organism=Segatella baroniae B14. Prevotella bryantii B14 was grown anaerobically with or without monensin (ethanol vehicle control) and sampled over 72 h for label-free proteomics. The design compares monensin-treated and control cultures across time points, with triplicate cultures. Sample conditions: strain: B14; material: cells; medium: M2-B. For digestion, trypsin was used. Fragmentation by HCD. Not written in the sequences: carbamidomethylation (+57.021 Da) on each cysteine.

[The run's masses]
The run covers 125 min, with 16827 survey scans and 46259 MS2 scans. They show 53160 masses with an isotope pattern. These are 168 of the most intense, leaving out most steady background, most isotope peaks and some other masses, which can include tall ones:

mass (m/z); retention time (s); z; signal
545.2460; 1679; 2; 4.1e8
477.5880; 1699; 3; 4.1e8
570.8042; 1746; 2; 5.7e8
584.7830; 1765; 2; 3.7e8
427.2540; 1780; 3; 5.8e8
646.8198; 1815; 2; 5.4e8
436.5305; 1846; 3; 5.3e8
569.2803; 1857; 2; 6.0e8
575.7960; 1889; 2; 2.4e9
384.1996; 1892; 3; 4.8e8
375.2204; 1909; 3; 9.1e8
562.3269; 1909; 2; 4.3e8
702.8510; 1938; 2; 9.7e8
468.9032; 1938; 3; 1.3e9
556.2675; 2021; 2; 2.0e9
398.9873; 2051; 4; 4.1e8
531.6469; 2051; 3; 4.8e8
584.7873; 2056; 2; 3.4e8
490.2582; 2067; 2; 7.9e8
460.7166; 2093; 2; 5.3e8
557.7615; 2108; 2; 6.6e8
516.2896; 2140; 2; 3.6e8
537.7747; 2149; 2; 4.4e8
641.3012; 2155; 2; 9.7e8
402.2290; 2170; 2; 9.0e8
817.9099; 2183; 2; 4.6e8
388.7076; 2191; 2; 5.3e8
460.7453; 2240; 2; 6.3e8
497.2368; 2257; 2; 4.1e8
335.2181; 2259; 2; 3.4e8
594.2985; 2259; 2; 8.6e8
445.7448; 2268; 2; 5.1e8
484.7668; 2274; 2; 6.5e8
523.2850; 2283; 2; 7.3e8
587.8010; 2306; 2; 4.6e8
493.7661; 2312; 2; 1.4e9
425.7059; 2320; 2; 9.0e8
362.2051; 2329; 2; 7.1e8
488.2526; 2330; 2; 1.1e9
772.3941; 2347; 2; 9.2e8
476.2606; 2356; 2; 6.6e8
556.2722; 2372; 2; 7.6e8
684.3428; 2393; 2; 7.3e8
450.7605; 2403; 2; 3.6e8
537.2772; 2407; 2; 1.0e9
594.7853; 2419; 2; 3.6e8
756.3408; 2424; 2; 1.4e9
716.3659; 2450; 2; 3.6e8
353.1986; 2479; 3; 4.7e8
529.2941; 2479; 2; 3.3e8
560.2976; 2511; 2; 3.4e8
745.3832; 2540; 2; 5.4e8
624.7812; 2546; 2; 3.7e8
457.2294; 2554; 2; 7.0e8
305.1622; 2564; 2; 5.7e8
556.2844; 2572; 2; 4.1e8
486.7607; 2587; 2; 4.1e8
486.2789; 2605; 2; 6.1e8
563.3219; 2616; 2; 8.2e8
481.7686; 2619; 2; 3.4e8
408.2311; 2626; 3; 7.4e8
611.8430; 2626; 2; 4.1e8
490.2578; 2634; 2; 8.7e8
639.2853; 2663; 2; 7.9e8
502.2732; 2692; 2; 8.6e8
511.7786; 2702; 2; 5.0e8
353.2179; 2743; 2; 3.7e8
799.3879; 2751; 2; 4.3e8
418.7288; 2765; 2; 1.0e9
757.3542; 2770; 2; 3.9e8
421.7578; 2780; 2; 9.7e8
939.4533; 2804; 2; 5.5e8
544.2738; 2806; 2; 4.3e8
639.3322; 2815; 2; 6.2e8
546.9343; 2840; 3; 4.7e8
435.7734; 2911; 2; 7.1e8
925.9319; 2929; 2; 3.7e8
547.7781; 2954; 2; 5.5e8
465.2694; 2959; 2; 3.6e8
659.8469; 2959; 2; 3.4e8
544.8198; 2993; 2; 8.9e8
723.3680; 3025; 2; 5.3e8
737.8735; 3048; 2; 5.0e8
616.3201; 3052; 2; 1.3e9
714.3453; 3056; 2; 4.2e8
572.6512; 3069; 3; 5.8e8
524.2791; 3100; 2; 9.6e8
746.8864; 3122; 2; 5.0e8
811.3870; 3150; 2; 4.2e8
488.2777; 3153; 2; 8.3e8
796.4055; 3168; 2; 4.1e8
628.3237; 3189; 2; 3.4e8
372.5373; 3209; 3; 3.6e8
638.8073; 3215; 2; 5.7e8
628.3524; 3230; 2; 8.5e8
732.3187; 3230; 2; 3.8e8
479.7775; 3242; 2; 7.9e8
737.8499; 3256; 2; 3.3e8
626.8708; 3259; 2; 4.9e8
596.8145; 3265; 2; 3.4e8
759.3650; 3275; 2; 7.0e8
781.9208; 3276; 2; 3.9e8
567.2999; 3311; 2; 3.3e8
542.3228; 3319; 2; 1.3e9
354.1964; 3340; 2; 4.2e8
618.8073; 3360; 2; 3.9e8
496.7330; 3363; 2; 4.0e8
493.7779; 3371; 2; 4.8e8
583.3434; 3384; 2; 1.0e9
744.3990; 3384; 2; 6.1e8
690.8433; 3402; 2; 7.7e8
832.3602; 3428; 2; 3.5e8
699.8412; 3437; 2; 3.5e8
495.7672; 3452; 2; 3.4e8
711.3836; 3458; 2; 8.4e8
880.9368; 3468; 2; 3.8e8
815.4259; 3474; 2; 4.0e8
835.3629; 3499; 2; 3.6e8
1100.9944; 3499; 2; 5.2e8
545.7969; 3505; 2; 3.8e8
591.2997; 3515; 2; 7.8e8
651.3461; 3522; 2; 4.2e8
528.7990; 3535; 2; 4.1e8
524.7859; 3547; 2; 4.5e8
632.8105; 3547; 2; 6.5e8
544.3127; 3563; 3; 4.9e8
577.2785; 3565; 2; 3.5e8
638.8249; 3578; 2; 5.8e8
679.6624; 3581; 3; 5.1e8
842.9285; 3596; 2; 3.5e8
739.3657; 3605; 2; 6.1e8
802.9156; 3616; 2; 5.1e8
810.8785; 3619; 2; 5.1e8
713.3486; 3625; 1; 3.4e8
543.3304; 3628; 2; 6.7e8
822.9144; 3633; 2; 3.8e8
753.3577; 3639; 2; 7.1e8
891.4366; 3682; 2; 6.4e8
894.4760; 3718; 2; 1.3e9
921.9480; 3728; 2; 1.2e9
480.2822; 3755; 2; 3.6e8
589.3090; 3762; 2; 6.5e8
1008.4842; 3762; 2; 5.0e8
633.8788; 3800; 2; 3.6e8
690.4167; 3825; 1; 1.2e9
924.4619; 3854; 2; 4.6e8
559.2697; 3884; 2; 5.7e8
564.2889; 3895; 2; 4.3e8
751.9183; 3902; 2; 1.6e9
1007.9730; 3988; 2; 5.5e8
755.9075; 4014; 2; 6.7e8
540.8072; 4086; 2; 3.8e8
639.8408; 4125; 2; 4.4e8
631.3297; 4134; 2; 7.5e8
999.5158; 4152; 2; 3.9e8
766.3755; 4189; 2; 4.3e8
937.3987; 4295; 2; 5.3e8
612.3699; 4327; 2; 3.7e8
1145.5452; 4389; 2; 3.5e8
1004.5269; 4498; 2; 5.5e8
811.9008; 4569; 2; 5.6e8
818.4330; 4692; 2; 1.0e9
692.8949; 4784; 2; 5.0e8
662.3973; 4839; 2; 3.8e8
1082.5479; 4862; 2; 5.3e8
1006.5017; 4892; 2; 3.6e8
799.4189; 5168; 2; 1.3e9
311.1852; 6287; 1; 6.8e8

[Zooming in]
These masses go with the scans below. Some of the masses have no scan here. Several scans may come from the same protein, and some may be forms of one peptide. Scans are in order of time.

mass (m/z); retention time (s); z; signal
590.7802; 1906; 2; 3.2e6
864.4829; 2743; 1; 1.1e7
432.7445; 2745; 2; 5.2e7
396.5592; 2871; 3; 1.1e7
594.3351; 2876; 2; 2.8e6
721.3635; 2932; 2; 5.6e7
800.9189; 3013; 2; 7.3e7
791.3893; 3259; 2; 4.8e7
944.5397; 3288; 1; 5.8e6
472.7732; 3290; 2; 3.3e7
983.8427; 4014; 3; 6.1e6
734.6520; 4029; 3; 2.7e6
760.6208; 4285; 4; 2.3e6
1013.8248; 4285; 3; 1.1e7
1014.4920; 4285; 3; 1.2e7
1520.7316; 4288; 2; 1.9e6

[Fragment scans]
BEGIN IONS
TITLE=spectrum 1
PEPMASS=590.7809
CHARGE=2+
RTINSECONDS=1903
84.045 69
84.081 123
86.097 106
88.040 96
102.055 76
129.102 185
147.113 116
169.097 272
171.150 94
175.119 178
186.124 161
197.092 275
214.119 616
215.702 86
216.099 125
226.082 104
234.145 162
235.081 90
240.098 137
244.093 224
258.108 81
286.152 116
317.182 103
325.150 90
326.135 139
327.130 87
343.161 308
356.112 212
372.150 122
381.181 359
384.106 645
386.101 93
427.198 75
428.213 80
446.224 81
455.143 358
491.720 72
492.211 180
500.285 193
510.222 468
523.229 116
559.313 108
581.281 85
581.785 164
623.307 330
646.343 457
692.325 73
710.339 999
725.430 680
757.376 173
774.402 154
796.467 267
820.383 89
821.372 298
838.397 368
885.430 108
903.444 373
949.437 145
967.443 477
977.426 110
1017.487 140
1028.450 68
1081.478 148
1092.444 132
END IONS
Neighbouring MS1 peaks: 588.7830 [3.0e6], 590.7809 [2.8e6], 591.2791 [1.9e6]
Top candidate: VNEQSLEM(ox)SK 0.99
What each peak is:
84.045: E-H2O immonium
84.081: K-NH3 immonium
86.097: L/I immonium
102.055: E immonium
129.102: y_1-H2O
147.113: y_1
186.124: a_2
197.092: b_2-NH3
214.119: b_2
216.099: QS internal
226.082: NE-H2O internal
234.145: y_2
240.098: EQ-H2O internal
244.093: NE internal
258.108: EQ internal
317.182: y_3-CH4SO
325.150: b_3-H2O
326.135: b_3-NH3
343.161: b_3
372.150: NEQ internal
381.181: y_3
446.224: y_4-CH4SO
492.211: y_4-H2O
510.222: y_4
559.313: y_5-CH4SO
623.307: y_5
646.343: y_6-CH4SO
692.325: y_6-H2O
710.339: y_6
774.402: y_7-CH4SO
820.383: y_7-H2O
821.372: y_7-NH3
838.397: y_7
903.444: y_8-CH4SO
949.437: y_8-H2O
967.443: y_8
1017.487: y_9-CH4SO
1081.478: y_9

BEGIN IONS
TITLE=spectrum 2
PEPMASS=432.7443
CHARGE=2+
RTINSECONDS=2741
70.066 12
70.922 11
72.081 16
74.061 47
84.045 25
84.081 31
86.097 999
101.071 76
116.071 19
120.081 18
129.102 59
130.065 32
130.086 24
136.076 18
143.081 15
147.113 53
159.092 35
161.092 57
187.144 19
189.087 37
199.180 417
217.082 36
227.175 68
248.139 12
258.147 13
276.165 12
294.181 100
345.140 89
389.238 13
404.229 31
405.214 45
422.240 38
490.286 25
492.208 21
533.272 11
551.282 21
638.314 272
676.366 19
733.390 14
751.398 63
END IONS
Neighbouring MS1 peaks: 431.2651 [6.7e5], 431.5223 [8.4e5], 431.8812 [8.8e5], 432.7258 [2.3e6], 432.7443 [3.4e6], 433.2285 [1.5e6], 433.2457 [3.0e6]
Top candidate: LLSEQFK 0.99
What each peak is:
84.045: E-H2O immonium
84.081: K-NH3 immonium
86.097: L/I immonium
101.071: Q immonium
120.081: F immonium
129.102: y_1-H2O
130.086: y_1-NH3
147.113: y_1
189.087: SE-CO internal
199.180: a_2
217.082: SE internal
227.175: b_2
294.181: y_2
345.140: SEQ internal
404.229: y_3-H2O
405.214: y_3-NH3
422.240: y_3
492.208: SEQF internal
533.272: y_4-H2O
551.282: y_4
638.314: y_5
733.390: y_6-H2O
751.398: y_6

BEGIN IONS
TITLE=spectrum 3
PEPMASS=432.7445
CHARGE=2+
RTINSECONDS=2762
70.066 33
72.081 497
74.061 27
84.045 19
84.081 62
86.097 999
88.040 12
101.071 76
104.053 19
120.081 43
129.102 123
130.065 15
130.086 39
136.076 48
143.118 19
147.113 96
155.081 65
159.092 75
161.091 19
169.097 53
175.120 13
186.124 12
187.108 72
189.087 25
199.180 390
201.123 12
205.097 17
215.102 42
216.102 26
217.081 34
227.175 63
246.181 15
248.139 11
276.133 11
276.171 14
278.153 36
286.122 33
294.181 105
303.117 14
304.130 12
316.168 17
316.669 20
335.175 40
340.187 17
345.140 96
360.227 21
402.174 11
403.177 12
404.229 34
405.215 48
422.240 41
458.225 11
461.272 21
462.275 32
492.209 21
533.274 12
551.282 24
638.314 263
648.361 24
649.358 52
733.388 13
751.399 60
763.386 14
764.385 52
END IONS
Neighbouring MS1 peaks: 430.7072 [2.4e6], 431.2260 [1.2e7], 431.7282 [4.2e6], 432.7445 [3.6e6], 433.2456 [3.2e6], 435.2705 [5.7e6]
The same precursor as scan 2 and at about the same time. Recurring here: scan 2's b_2, y_1, y_2, y_3, y_4, y_5 and y_6.
Top candidate: LLSEQFK 0.99
What each peak is:
84.045: E-H2O immonium
84.081: K-NH3 immonium
86.097: L/I immonium
101.071: Q immonium
120.081: F immonium
129.102: y_1-H2O
130.086: y_1-NH3
147.113: y_1
189.087: SE-CO internal
199.180: a_2
201.123: LS internal
217.081: SE internal
227.175: b_2
248.139: QF-CO internal
276.133: QF internal
276.171: y_2-H2O
294.181: y_2
345.140: SEQ internal
404.229: y_3-H2O
405.215: y_3-NH3
422.240: y_3
458.225: LSEQ internal
492.209: SEQF internal
533.274: y_4-H2O
551.282: y_4
638.314: y_5
733.388: y_6-H2O
751.399: y_6

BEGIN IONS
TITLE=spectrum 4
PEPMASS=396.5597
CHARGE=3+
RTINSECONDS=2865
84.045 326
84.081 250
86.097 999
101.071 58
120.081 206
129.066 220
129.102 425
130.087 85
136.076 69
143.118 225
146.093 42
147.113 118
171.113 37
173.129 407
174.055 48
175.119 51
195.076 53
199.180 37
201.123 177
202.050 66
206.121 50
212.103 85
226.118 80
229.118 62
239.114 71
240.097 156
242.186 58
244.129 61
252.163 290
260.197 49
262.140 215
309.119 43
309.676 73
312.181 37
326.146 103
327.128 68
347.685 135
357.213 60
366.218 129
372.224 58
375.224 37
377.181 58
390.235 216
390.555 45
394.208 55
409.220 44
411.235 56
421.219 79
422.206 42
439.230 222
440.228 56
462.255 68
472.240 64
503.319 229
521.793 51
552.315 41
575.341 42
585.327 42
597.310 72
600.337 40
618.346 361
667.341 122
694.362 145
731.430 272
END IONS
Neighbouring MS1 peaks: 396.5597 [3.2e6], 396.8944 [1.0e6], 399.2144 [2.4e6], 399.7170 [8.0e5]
Top candidate: QQSILDLKDK 0.99
What each peak is:
84.045: Q-NH3 immonium
84.081: K-NH3 immonium
86.097: L/I immonium
101.071: a_1
129.102: y_1-H2O
130.087: y_1-NH3
147.113: y_1
173.129: SI-CO internal
201.123: SI internal
229.118: LD internal
239.114: b_2-H2O
240.097: b_2-NH3
242.186: LK internal
244.129: y_2-H2O
252.163: y_4++
262.140: y_2
309.676: y_5++
326.146: b_3-H2O
327.128: b_3-NH3
357.213: y_6-H2O++
366.218: y_6++
372.224: y_3-H2O
390.235: y_3
390.555: prec-H2O+++
439.230: b_4-H2O
472.240: DLKD internal
503.319: y_4
521.793: y_9-NH3++
552.315: b_5-H2O
600.337: y_5-H2O
618.346: y_5
667.341: b_6-H2O
731.430: y_6

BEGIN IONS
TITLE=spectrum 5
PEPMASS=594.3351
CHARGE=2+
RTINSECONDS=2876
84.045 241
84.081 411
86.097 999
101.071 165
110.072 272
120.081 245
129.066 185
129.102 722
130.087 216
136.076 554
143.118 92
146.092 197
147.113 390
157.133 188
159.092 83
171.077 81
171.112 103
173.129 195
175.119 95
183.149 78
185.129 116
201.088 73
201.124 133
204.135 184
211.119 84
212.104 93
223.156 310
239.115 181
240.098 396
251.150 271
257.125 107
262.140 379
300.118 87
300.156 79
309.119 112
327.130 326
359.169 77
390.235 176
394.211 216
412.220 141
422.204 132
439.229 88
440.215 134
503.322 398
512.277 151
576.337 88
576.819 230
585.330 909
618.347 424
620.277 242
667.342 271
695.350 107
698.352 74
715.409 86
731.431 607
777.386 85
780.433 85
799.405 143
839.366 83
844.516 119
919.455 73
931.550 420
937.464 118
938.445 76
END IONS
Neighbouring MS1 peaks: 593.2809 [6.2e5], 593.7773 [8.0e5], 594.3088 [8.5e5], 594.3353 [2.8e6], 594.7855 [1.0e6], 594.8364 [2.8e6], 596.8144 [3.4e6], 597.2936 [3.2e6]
The same neutral mass as scan 4, at another charge and at about the same time. Recurring here: that scan's y_1, y_2, y_3, y_4, y_5 and y_6.
Top candidate: QQSILDLKDK 0.99
What each peak is:
84.045: Q-NH3 immonium
84.081: K-NH3 immonium
86.097: L/I immonium
101.071: a_1
129.102: y_1-H2O
130.087: y_1-NH3
147.113: y_1
173.129: SI-CO internal
201.124: SI internal
239.115: b_2-H2O
240.098: b_2-NH3
257.125: b_2
262.140: y_2
327.130: b_3-NH3
390.235: y_3
439.229: b_4-H2O
440.215: b_4-NH3
503.322: y_4
512.277: b_9-H2O++
585.330: prec-H2O++
618.347: y_5
667.342: b_6-H2O
731.431: y_6
780.433: b_7-H2O
844.516: y_7
931.550: y_8

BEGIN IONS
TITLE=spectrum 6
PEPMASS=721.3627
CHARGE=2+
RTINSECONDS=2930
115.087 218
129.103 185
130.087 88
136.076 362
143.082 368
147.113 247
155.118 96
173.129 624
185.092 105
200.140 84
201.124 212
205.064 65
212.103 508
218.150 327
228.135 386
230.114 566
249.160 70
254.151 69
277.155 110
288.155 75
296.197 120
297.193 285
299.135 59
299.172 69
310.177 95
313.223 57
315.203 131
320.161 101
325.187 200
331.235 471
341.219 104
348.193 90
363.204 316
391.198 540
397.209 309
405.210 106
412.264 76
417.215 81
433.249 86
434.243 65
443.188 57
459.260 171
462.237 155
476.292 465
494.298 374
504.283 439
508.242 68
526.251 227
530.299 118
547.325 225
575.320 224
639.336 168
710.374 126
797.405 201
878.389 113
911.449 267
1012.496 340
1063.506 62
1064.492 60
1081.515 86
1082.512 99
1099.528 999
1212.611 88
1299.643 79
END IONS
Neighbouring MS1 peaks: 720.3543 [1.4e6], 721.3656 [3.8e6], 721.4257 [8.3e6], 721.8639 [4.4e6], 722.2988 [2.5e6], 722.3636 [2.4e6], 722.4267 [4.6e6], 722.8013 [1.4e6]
Top candidate: AASISTNSALESYK 0.99
What each peak is:
115.087: a_2
129.103: y_1-H2O
130.087: y_1-NH3
136.076: Y immonium
143.082: b_2
147.113: y_1
173.129: SI-CO internal
201.124: SI internal
212.103: b_3-H2O
230.114: b_3
288.155: SIS internal
310.177: y_2
325.187: b_4-H2O
397.209: y_3
508.242: y_4-H2O
526.251: y_4
639.336: y_5
710.374: y_6
797.405: y_7
911.449: y_8
1012.496: y_9
1081.515: y_10-H2O
1082.512: y_10-NH3
1099.528: y_10
1212.611: y_11
1299.643: y_12

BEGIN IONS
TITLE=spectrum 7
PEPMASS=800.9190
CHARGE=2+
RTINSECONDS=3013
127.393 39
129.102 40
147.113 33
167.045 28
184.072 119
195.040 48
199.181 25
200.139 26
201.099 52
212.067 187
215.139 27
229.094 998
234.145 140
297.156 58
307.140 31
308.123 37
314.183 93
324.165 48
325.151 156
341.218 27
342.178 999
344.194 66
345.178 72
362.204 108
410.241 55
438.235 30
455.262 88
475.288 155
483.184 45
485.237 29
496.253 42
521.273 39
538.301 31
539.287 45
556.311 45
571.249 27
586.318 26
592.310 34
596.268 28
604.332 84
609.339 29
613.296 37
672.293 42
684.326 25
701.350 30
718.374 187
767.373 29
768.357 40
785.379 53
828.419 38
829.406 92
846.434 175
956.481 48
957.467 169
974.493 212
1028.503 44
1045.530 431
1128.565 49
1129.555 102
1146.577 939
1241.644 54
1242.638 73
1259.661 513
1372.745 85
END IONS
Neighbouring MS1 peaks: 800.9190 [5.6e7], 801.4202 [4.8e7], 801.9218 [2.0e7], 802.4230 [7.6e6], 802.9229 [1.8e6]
Top candidate: NNLLTAQQNELQSK 0.99
What each peak is:
129.102: y_1-H2O
147.113: y_1
201.099: a_2
212.067: b_2-NH3
215.139: LT internal
229.094: b_2
234.145: y_2
314.183: a_3
324.165: b_3-H2O
325.151: b_3-NH3
341.218: NLL internal
342.178: b_3
344.194: y_3-H2O
345.178: y_3-NH3
362.204: y_3
438.235: b_4-NH3
455.262: b_4
475.288: y_4
485.237: QNEL internal
538.301: b_5-H2O
539.287: b_5-NH3
556.311: b_5
586.318: y_5-H2O
604.332: y_5
609.339: b_6-H2O
701.350: y_6-NH3
718.374: y_6
828.419: y_7-H2O
829.406: y_7-NH3
846.434: y_7
956.481: y_8-H2O
957.467: y_8-NH3
974.493: y_8
1028.503: y_9-NH3
1045.530: y_9
1128.565: y_10-H2O
1129.555: y_10-NH3
1146.577: y_10
1241.644: y_11-H2O
1242.638: y_11-NH3
1259.661: y_11
1372.745: y_12

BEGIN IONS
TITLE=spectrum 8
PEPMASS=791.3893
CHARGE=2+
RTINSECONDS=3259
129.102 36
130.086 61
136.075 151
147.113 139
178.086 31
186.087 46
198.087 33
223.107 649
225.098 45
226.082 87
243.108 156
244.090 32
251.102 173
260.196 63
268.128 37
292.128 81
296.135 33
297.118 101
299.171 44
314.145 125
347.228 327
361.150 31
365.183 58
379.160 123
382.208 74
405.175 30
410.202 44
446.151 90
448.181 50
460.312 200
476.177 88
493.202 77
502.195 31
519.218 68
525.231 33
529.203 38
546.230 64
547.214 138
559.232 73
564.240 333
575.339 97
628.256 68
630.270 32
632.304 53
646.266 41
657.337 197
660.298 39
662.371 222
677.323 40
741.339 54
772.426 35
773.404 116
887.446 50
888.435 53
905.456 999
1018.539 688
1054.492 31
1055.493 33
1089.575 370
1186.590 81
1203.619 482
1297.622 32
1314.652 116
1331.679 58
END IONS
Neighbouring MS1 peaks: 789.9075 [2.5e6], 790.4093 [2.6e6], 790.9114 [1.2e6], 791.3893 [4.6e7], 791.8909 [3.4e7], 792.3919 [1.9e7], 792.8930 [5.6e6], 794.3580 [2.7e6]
Top candidate: SYQNAIDQSDISIK 0.99
What each peak is:
129.102: y_1-H2O
130.086: y_1-NH3
136.075: Y immonium
147.113: y_1
186.087: NA internal
223.107: a_2
243.108: QN internal
244.090: DQ internal
251.102: b_2
260.196: y_2
292.128: YQ internal
299.171: NAI internal
314.145: QNA internal
347.228: y_3
361.150: b_3-H2O
379.160: b_3
446.151: DQSD internal
460.312: y_4
476.177: b_4-NH3
493.202: b_4
546.230: b_5-H2O
547.214: b_5-NH3
564.240: b_5
575.339: y_5
657.337: y_12-H2O++
660.298: b_6-NH3
662.371: y_6
677.323: b_6
772.426: y_7-H2O
773.404: y_7-NH3
887.446: y_8-H2O
888.435: y_8-NH3
905.456: y_8
1018.539: y_9
1089.575: y_10
1186.590: y_11-NH3
1203.619: y_11
1314.652: y_12-NH3
1331.679: y_12

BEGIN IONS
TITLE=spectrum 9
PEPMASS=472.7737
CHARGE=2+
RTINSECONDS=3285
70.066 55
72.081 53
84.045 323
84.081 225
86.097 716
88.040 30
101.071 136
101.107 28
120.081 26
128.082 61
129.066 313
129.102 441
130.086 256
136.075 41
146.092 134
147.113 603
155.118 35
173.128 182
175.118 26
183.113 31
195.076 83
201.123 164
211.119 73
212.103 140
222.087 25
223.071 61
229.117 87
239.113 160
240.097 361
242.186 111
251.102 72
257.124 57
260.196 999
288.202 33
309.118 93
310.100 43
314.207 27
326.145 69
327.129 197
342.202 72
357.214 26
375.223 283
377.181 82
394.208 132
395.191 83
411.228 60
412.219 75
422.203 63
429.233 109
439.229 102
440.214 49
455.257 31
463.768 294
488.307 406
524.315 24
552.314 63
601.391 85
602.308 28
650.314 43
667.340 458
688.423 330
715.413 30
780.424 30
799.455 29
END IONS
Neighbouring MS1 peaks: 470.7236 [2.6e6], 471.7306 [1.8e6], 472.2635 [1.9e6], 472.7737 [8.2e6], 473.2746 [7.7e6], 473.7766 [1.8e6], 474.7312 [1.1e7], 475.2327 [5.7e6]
Compared with scan 5, this peptide measures about 243.12 Da lighter. The peaks in common include scan 5's b_2 and y_1. Moved by the same mass: that scan's y_4 to 260.196 (y_2 here), y_5 to 375.223 (y_3 here), y_6 to 488.307 (y_4 here), y_7 to 601.391 (y_5 here), y_8 to 688.423 (y_6 here).
Top candidate: QQSILDLK 0.99
What each peak is:
84.045: Q-NH3 immonium
84.081: K-NH3 immonium
86.097: L/I immonium
88.040: D immonium
101.071: a_1
101.107: K immonium
129.102: y_1-H2O
130.086: y_1-NH3
147.113: y_1
173.128: SI-CO internal
183.113: SI-H2O internal
201.123: SI internal
229.117: LD internal
239.113: b_2-H2O
240.097: b_2-NH3
242.186: y_2-H2O
257.124: b_2
260.196: y_2
314.207: SIL internal
326.145: b_3-H2O
327.129: b_3-NH3
342.202: ILD internal
357.214: y_3-H2O
375.223: y_3
429.233: SILD internal
439.229: b_4-H2O
440.214: b_4-NH3
463.768: prec-H2O++
488.307: y_4
552.314: b_5-H2O
601.391: y_5
667.340: b_6-H2O
688.423: y_6
780.424: b_7-H2O
799.455: y_7-NH3

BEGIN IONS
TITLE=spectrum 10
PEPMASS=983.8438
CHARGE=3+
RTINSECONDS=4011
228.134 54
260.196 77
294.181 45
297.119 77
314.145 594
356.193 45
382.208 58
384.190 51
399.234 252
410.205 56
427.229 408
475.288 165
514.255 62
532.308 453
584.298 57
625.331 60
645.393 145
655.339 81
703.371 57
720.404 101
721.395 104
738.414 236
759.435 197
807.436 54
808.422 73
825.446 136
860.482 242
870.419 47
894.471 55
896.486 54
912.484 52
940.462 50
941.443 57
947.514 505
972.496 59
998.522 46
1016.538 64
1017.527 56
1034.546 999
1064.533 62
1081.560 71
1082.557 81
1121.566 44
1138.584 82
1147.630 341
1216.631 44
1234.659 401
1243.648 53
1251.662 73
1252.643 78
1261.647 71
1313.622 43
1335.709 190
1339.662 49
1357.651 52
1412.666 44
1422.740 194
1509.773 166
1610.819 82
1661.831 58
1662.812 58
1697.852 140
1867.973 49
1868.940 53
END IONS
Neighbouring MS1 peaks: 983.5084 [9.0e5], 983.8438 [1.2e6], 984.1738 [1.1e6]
Top candidate: AQNLPTISANAGLSTSSTSLSSTNIGSQLK at M+1 0.99
What each peak is:
228.134: NL internal
260.196: y_2
297.119: b_3-NH3
314.145: b_3
356.193: QNL internal
399.234: a_4
410.205: b_4-NH3
427.229: b_4
475.288: y_4
532.308: y_5
625.331: b_6
645.393: y_6
720.404: b_7-H2O
738.414: b_7
759.435: y_7
807.436: b_8-H2O
808.422: b_8-NH3
825.446: b_8
860.482: y_8
896.486: b_9
947.514: y_9
1016.538: y_10-H2O
1017.527: y_10-NH3
1034.546: y_10
1064.533: b_11-NH3
1081.560: b_11
1082.557: b_11 M+1
1121.566: b_12-NH3
1138.584: b_12
1147.630: y_11
1234.659: y_12
1251.662: b_13
1252.643: y_26-H2O++
1261.647: y_26++
1335.709: y_13
1422.740: y_14
1509.773: y_15
1610.819: y_16
1697.852: y_17
1867.973: y_19

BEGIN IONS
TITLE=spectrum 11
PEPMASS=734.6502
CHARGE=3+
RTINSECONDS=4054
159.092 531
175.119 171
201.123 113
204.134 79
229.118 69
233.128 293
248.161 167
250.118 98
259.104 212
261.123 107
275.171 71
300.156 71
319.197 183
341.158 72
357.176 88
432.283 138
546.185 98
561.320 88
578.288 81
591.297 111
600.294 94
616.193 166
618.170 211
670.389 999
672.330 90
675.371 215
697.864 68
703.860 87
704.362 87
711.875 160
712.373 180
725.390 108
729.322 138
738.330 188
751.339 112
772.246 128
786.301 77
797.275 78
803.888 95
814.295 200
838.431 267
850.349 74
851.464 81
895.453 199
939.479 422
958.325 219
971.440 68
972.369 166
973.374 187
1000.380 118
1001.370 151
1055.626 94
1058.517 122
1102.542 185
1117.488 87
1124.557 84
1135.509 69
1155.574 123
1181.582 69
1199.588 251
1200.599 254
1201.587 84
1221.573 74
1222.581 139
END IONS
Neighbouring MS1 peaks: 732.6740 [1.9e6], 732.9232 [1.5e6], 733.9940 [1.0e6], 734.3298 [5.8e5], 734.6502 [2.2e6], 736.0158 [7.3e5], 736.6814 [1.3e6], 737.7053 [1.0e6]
Top candidate: unassigned

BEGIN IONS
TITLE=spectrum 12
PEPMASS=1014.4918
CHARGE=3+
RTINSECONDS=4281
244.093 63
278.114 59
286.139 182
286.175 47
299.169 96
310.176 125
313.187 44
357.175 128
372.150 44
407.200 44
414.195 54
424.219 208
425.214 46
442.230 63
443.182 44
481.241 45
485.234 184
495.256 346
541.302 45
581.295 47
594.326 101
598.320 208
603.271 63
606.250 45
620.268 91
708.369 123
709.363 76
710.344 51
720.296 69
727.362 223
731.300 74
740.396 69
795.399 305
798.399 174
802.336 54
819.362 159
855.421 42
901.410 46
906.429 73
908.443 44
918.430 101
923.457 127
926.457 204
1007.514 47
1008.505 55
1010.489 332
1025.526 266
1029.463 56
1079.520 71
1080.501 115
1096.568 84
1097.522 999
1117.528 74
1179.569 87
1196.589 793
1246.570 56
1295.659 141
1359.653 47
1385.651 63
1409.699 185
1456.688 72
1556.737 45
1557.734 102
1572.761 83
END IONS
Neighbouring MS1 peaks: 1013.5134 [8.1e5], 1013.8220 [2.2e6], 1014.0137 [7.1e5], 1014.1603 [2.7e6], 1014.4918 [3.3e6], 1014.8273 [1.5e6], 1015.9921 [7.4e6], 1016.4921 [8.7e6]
Top candidate: ADVAQLEAQVAQDQYNVVSSQSNVANYK at M+2 0.80; ADVAQLEAQVAQDQ(deam)YNVVSSQSNVANYK at M+1 0.10
Deamidation and a 13C precursor both add about 1 Da.
What each peak is for the first candidate:
244.093: QD internal
278.114: YN internal
286.139: b_3
286.175: VVS internal
299.169: VAQ internal
310.176: y_2
313.187: AQL internal
357.175: b_4
372.150: QDQ internal
414.195: DVAQ internal
424.219: y_3
442.230: AQLE internal
485.234: b_5
495.256: y_4
581.295: b_6-NH3
594.326: y_5
598.320: b_6
708.369: y_6
727.362: b_7
795.399: y_7
798.399: b_8
906.429: y_8-NH3
923.457: y_8
926.457: b_9
1007.514: b_10-H2O
1008.505: b_10-NH3
1010.489: y_9
1025.526: b_10
1080.501: y_10-NH3
1096.568: b_11
1097.522: y_10
1179.569: y_11-NH3
1196.589: y_11
1295.659: y_12
1409.699: y_13
1572.761: y_14

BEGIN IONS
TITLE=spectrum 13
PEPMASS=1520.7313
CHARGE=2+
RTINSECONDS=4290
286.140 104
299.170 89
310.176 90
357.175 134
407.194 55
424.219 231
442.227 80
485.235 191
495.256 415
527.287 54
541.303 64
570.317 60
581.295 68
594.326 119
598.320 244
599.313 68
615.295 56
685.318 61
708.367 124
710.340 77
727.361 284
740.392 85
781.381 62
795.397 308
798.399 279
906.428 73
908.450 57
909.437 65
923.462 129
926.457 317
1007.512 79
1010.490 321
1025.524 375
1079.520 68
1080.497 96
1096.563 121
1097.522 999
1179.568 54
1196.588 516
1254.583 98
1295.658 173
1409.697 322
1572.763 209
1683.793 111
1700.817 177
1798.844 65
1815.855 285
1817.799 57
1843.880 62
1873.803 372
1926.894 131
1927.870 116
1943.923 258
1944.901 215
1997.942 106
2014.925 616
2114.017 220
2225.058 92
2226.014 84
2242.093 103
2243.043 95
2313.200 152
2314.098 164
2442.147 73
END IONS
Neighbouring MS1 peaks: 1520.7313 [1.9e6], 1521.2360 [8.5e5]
Top candidate: ADVAQLEAQVAQDQYNVVSSQSNVANYK at M+1 0.99
What each peak is:
286.140: b_3
299.170: VAQ internal
310.176: y_2
357.175: b_4
407.194: y_3-NH3
424.219: y_3
442.227: AQLE internal
485.235: b_5
495.256: y_4
581.295: b_6-NH3
594.326: y_5
598.320: b_6
708.367: y_6
710.340: b_7-NH3
727.361: b_7
795.397: y_7
798.399: b_8
906.428: y_8-NH3
908.450: b_9-H2O
909.437: b_9-NH3
923.462: y_8
926.457: b_9
1007.512: b_10-H2O
1010.490: y_9
1025.524: b_10
1080.497: y_10-NH3
1096.563: b_11
1097.522: y_10
1179.568: y_11-NH3
1196.588: y_11
1295.658: y_12
1409.697: y_13
1572.763: y_14
1683.793: y_15-NH3
1700.817: y_15
1815.855: y_16
1843.880: b_17
1926.894: y_17-NH3
1943.923: y_17
2114.017: y_19
2225.058: y_20-NH3
2314.098: b_22-H2O
2442.147: y_22

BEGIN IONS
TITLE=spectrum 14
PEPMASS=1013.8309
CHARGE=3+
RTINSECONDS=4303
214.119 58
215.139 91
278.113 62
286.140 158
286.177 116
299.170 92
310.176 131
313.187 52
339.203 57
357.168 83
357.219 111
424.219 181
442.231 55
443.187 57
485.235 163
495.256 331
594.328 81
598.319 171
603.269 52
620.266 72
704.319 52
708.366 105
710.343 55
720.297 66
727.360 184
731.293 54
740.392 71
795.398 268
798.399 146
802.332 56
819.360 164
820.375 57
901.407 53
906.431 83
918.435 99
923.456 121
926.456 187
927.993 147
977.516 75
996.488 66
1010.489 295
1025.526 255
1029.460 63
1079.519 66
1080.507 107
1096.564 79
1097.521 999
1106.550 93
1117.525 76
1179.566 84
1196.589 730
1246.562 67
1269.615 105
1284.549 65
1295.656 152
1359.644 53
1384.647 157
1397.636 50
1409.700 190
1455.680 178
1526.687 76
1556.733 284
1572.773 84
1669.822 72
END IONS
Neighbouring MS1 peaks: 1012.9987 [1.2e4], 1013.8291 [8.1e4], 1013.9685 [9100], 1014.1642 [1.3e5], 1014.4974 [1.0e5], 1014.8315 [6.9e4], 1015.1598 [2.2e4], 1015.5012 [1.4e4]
Top candidate: ADVAQLEAQVAQDQYNVVSSQSNVANYK 0.99
What each peak is:
214.119: NV internal
278.113: YN internal
286.140: b_3
286.177: VVS internal
299.170: VAQ internal
310.176: y_2
313.187: AQL internal
424.219: y_3
442.231: AQLE internal
443.187: AQDQ internal
485.235: b_5
495.256: y_4
594.328: y_5
598.319: b_6
708.366: y_6
727.360: b_7
795.398: y_7
798.399: b_8
906.431: y_8-NH3
923.456: y_8
926.456: b_9
1010.489: y_9
1025.526: b_10
1096.564: b_11
1097.521: y_10
1179.566: y_11-NH3
1196.589: y_11
1269.615: y_23-NH3++
1295.656: y_12
1409.700: y_13
1572.773: y_14

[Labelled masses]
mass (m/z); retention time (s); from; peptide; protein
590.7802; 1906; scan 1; VNEQSLEM(ox)SK; Outer membrane efflux protein (D8DYZ4)
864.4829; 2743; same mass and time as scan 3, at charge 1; LLSEQFK; Outer membrane efflux protein (D8DYZ4)
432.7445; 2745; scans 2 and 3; LLSEQFK; Outer membrane efflux protein (D8DYZ4)
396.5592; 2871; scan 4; QQSILDLKDK; Outer membrane efflux protein (D8DYZ4)
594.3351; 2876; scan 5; QQSILDLKDK; Outer membrane efflux protein (D8DYZ4)
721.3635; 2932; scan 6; AASISTNSALESYK; Outer membrane efflux protein (D8DYZ4)
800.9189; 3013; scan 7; NNLLTAQQNELQSK; Outer membrane efflux protein (D8DYZ4)
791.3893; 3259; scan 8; SYQNAIDQSDISIK; Outer membrane efflux protein (D8DYZ4)
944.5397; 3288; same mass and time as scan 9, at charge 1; QQSILDLK; Outer membrane efflux protein (D8DYZ4)
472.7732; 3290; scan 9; QQSILDLK; Outer membrane efflux protein (D8DYZ4)
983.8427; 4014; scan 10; AQNLPTISANAGLSTSSTSLSSTNIGSQLK at M+1; Outer membrane efflux protein (D8DYZ4)
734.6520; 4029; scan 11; not assigned; -
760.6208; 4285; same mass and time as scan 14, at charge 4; ADVAQLEAQVAQDQYNVVSSQSNVANYK; Outer membrane efflux protein (D8DYZ4)
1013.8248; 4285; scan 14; ADVAQLEAQVAQDQYNVVSSQSNVANYK; Outer membrane efflux protein (D8DYZ4)
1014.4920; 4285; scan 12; ADVAQLEAQVAQDQYNVVSSQSNVANYK at M+2 (uncertain); Outer membrane efflux protein (D8DYZ4)
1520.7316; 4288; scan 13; ADVAQLEAQVAQDQYNVVSSQSNVANYK at M+1; Outer membrane efflux protein (D8DYZ4)

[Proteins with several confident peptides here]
- Scans 1, 2, 3, 4, 5, 6, 7, 8, 9, 10, 12, 13 and 14: 9 peptides of Outer membrane efflux protein (PBR_0522, D8DYZ4, Segatella baroniae). These scans cover residues 164-173, 191-218, 268-281, 285-314, 347-356, 380-400 and 414-427 of its 447 residues.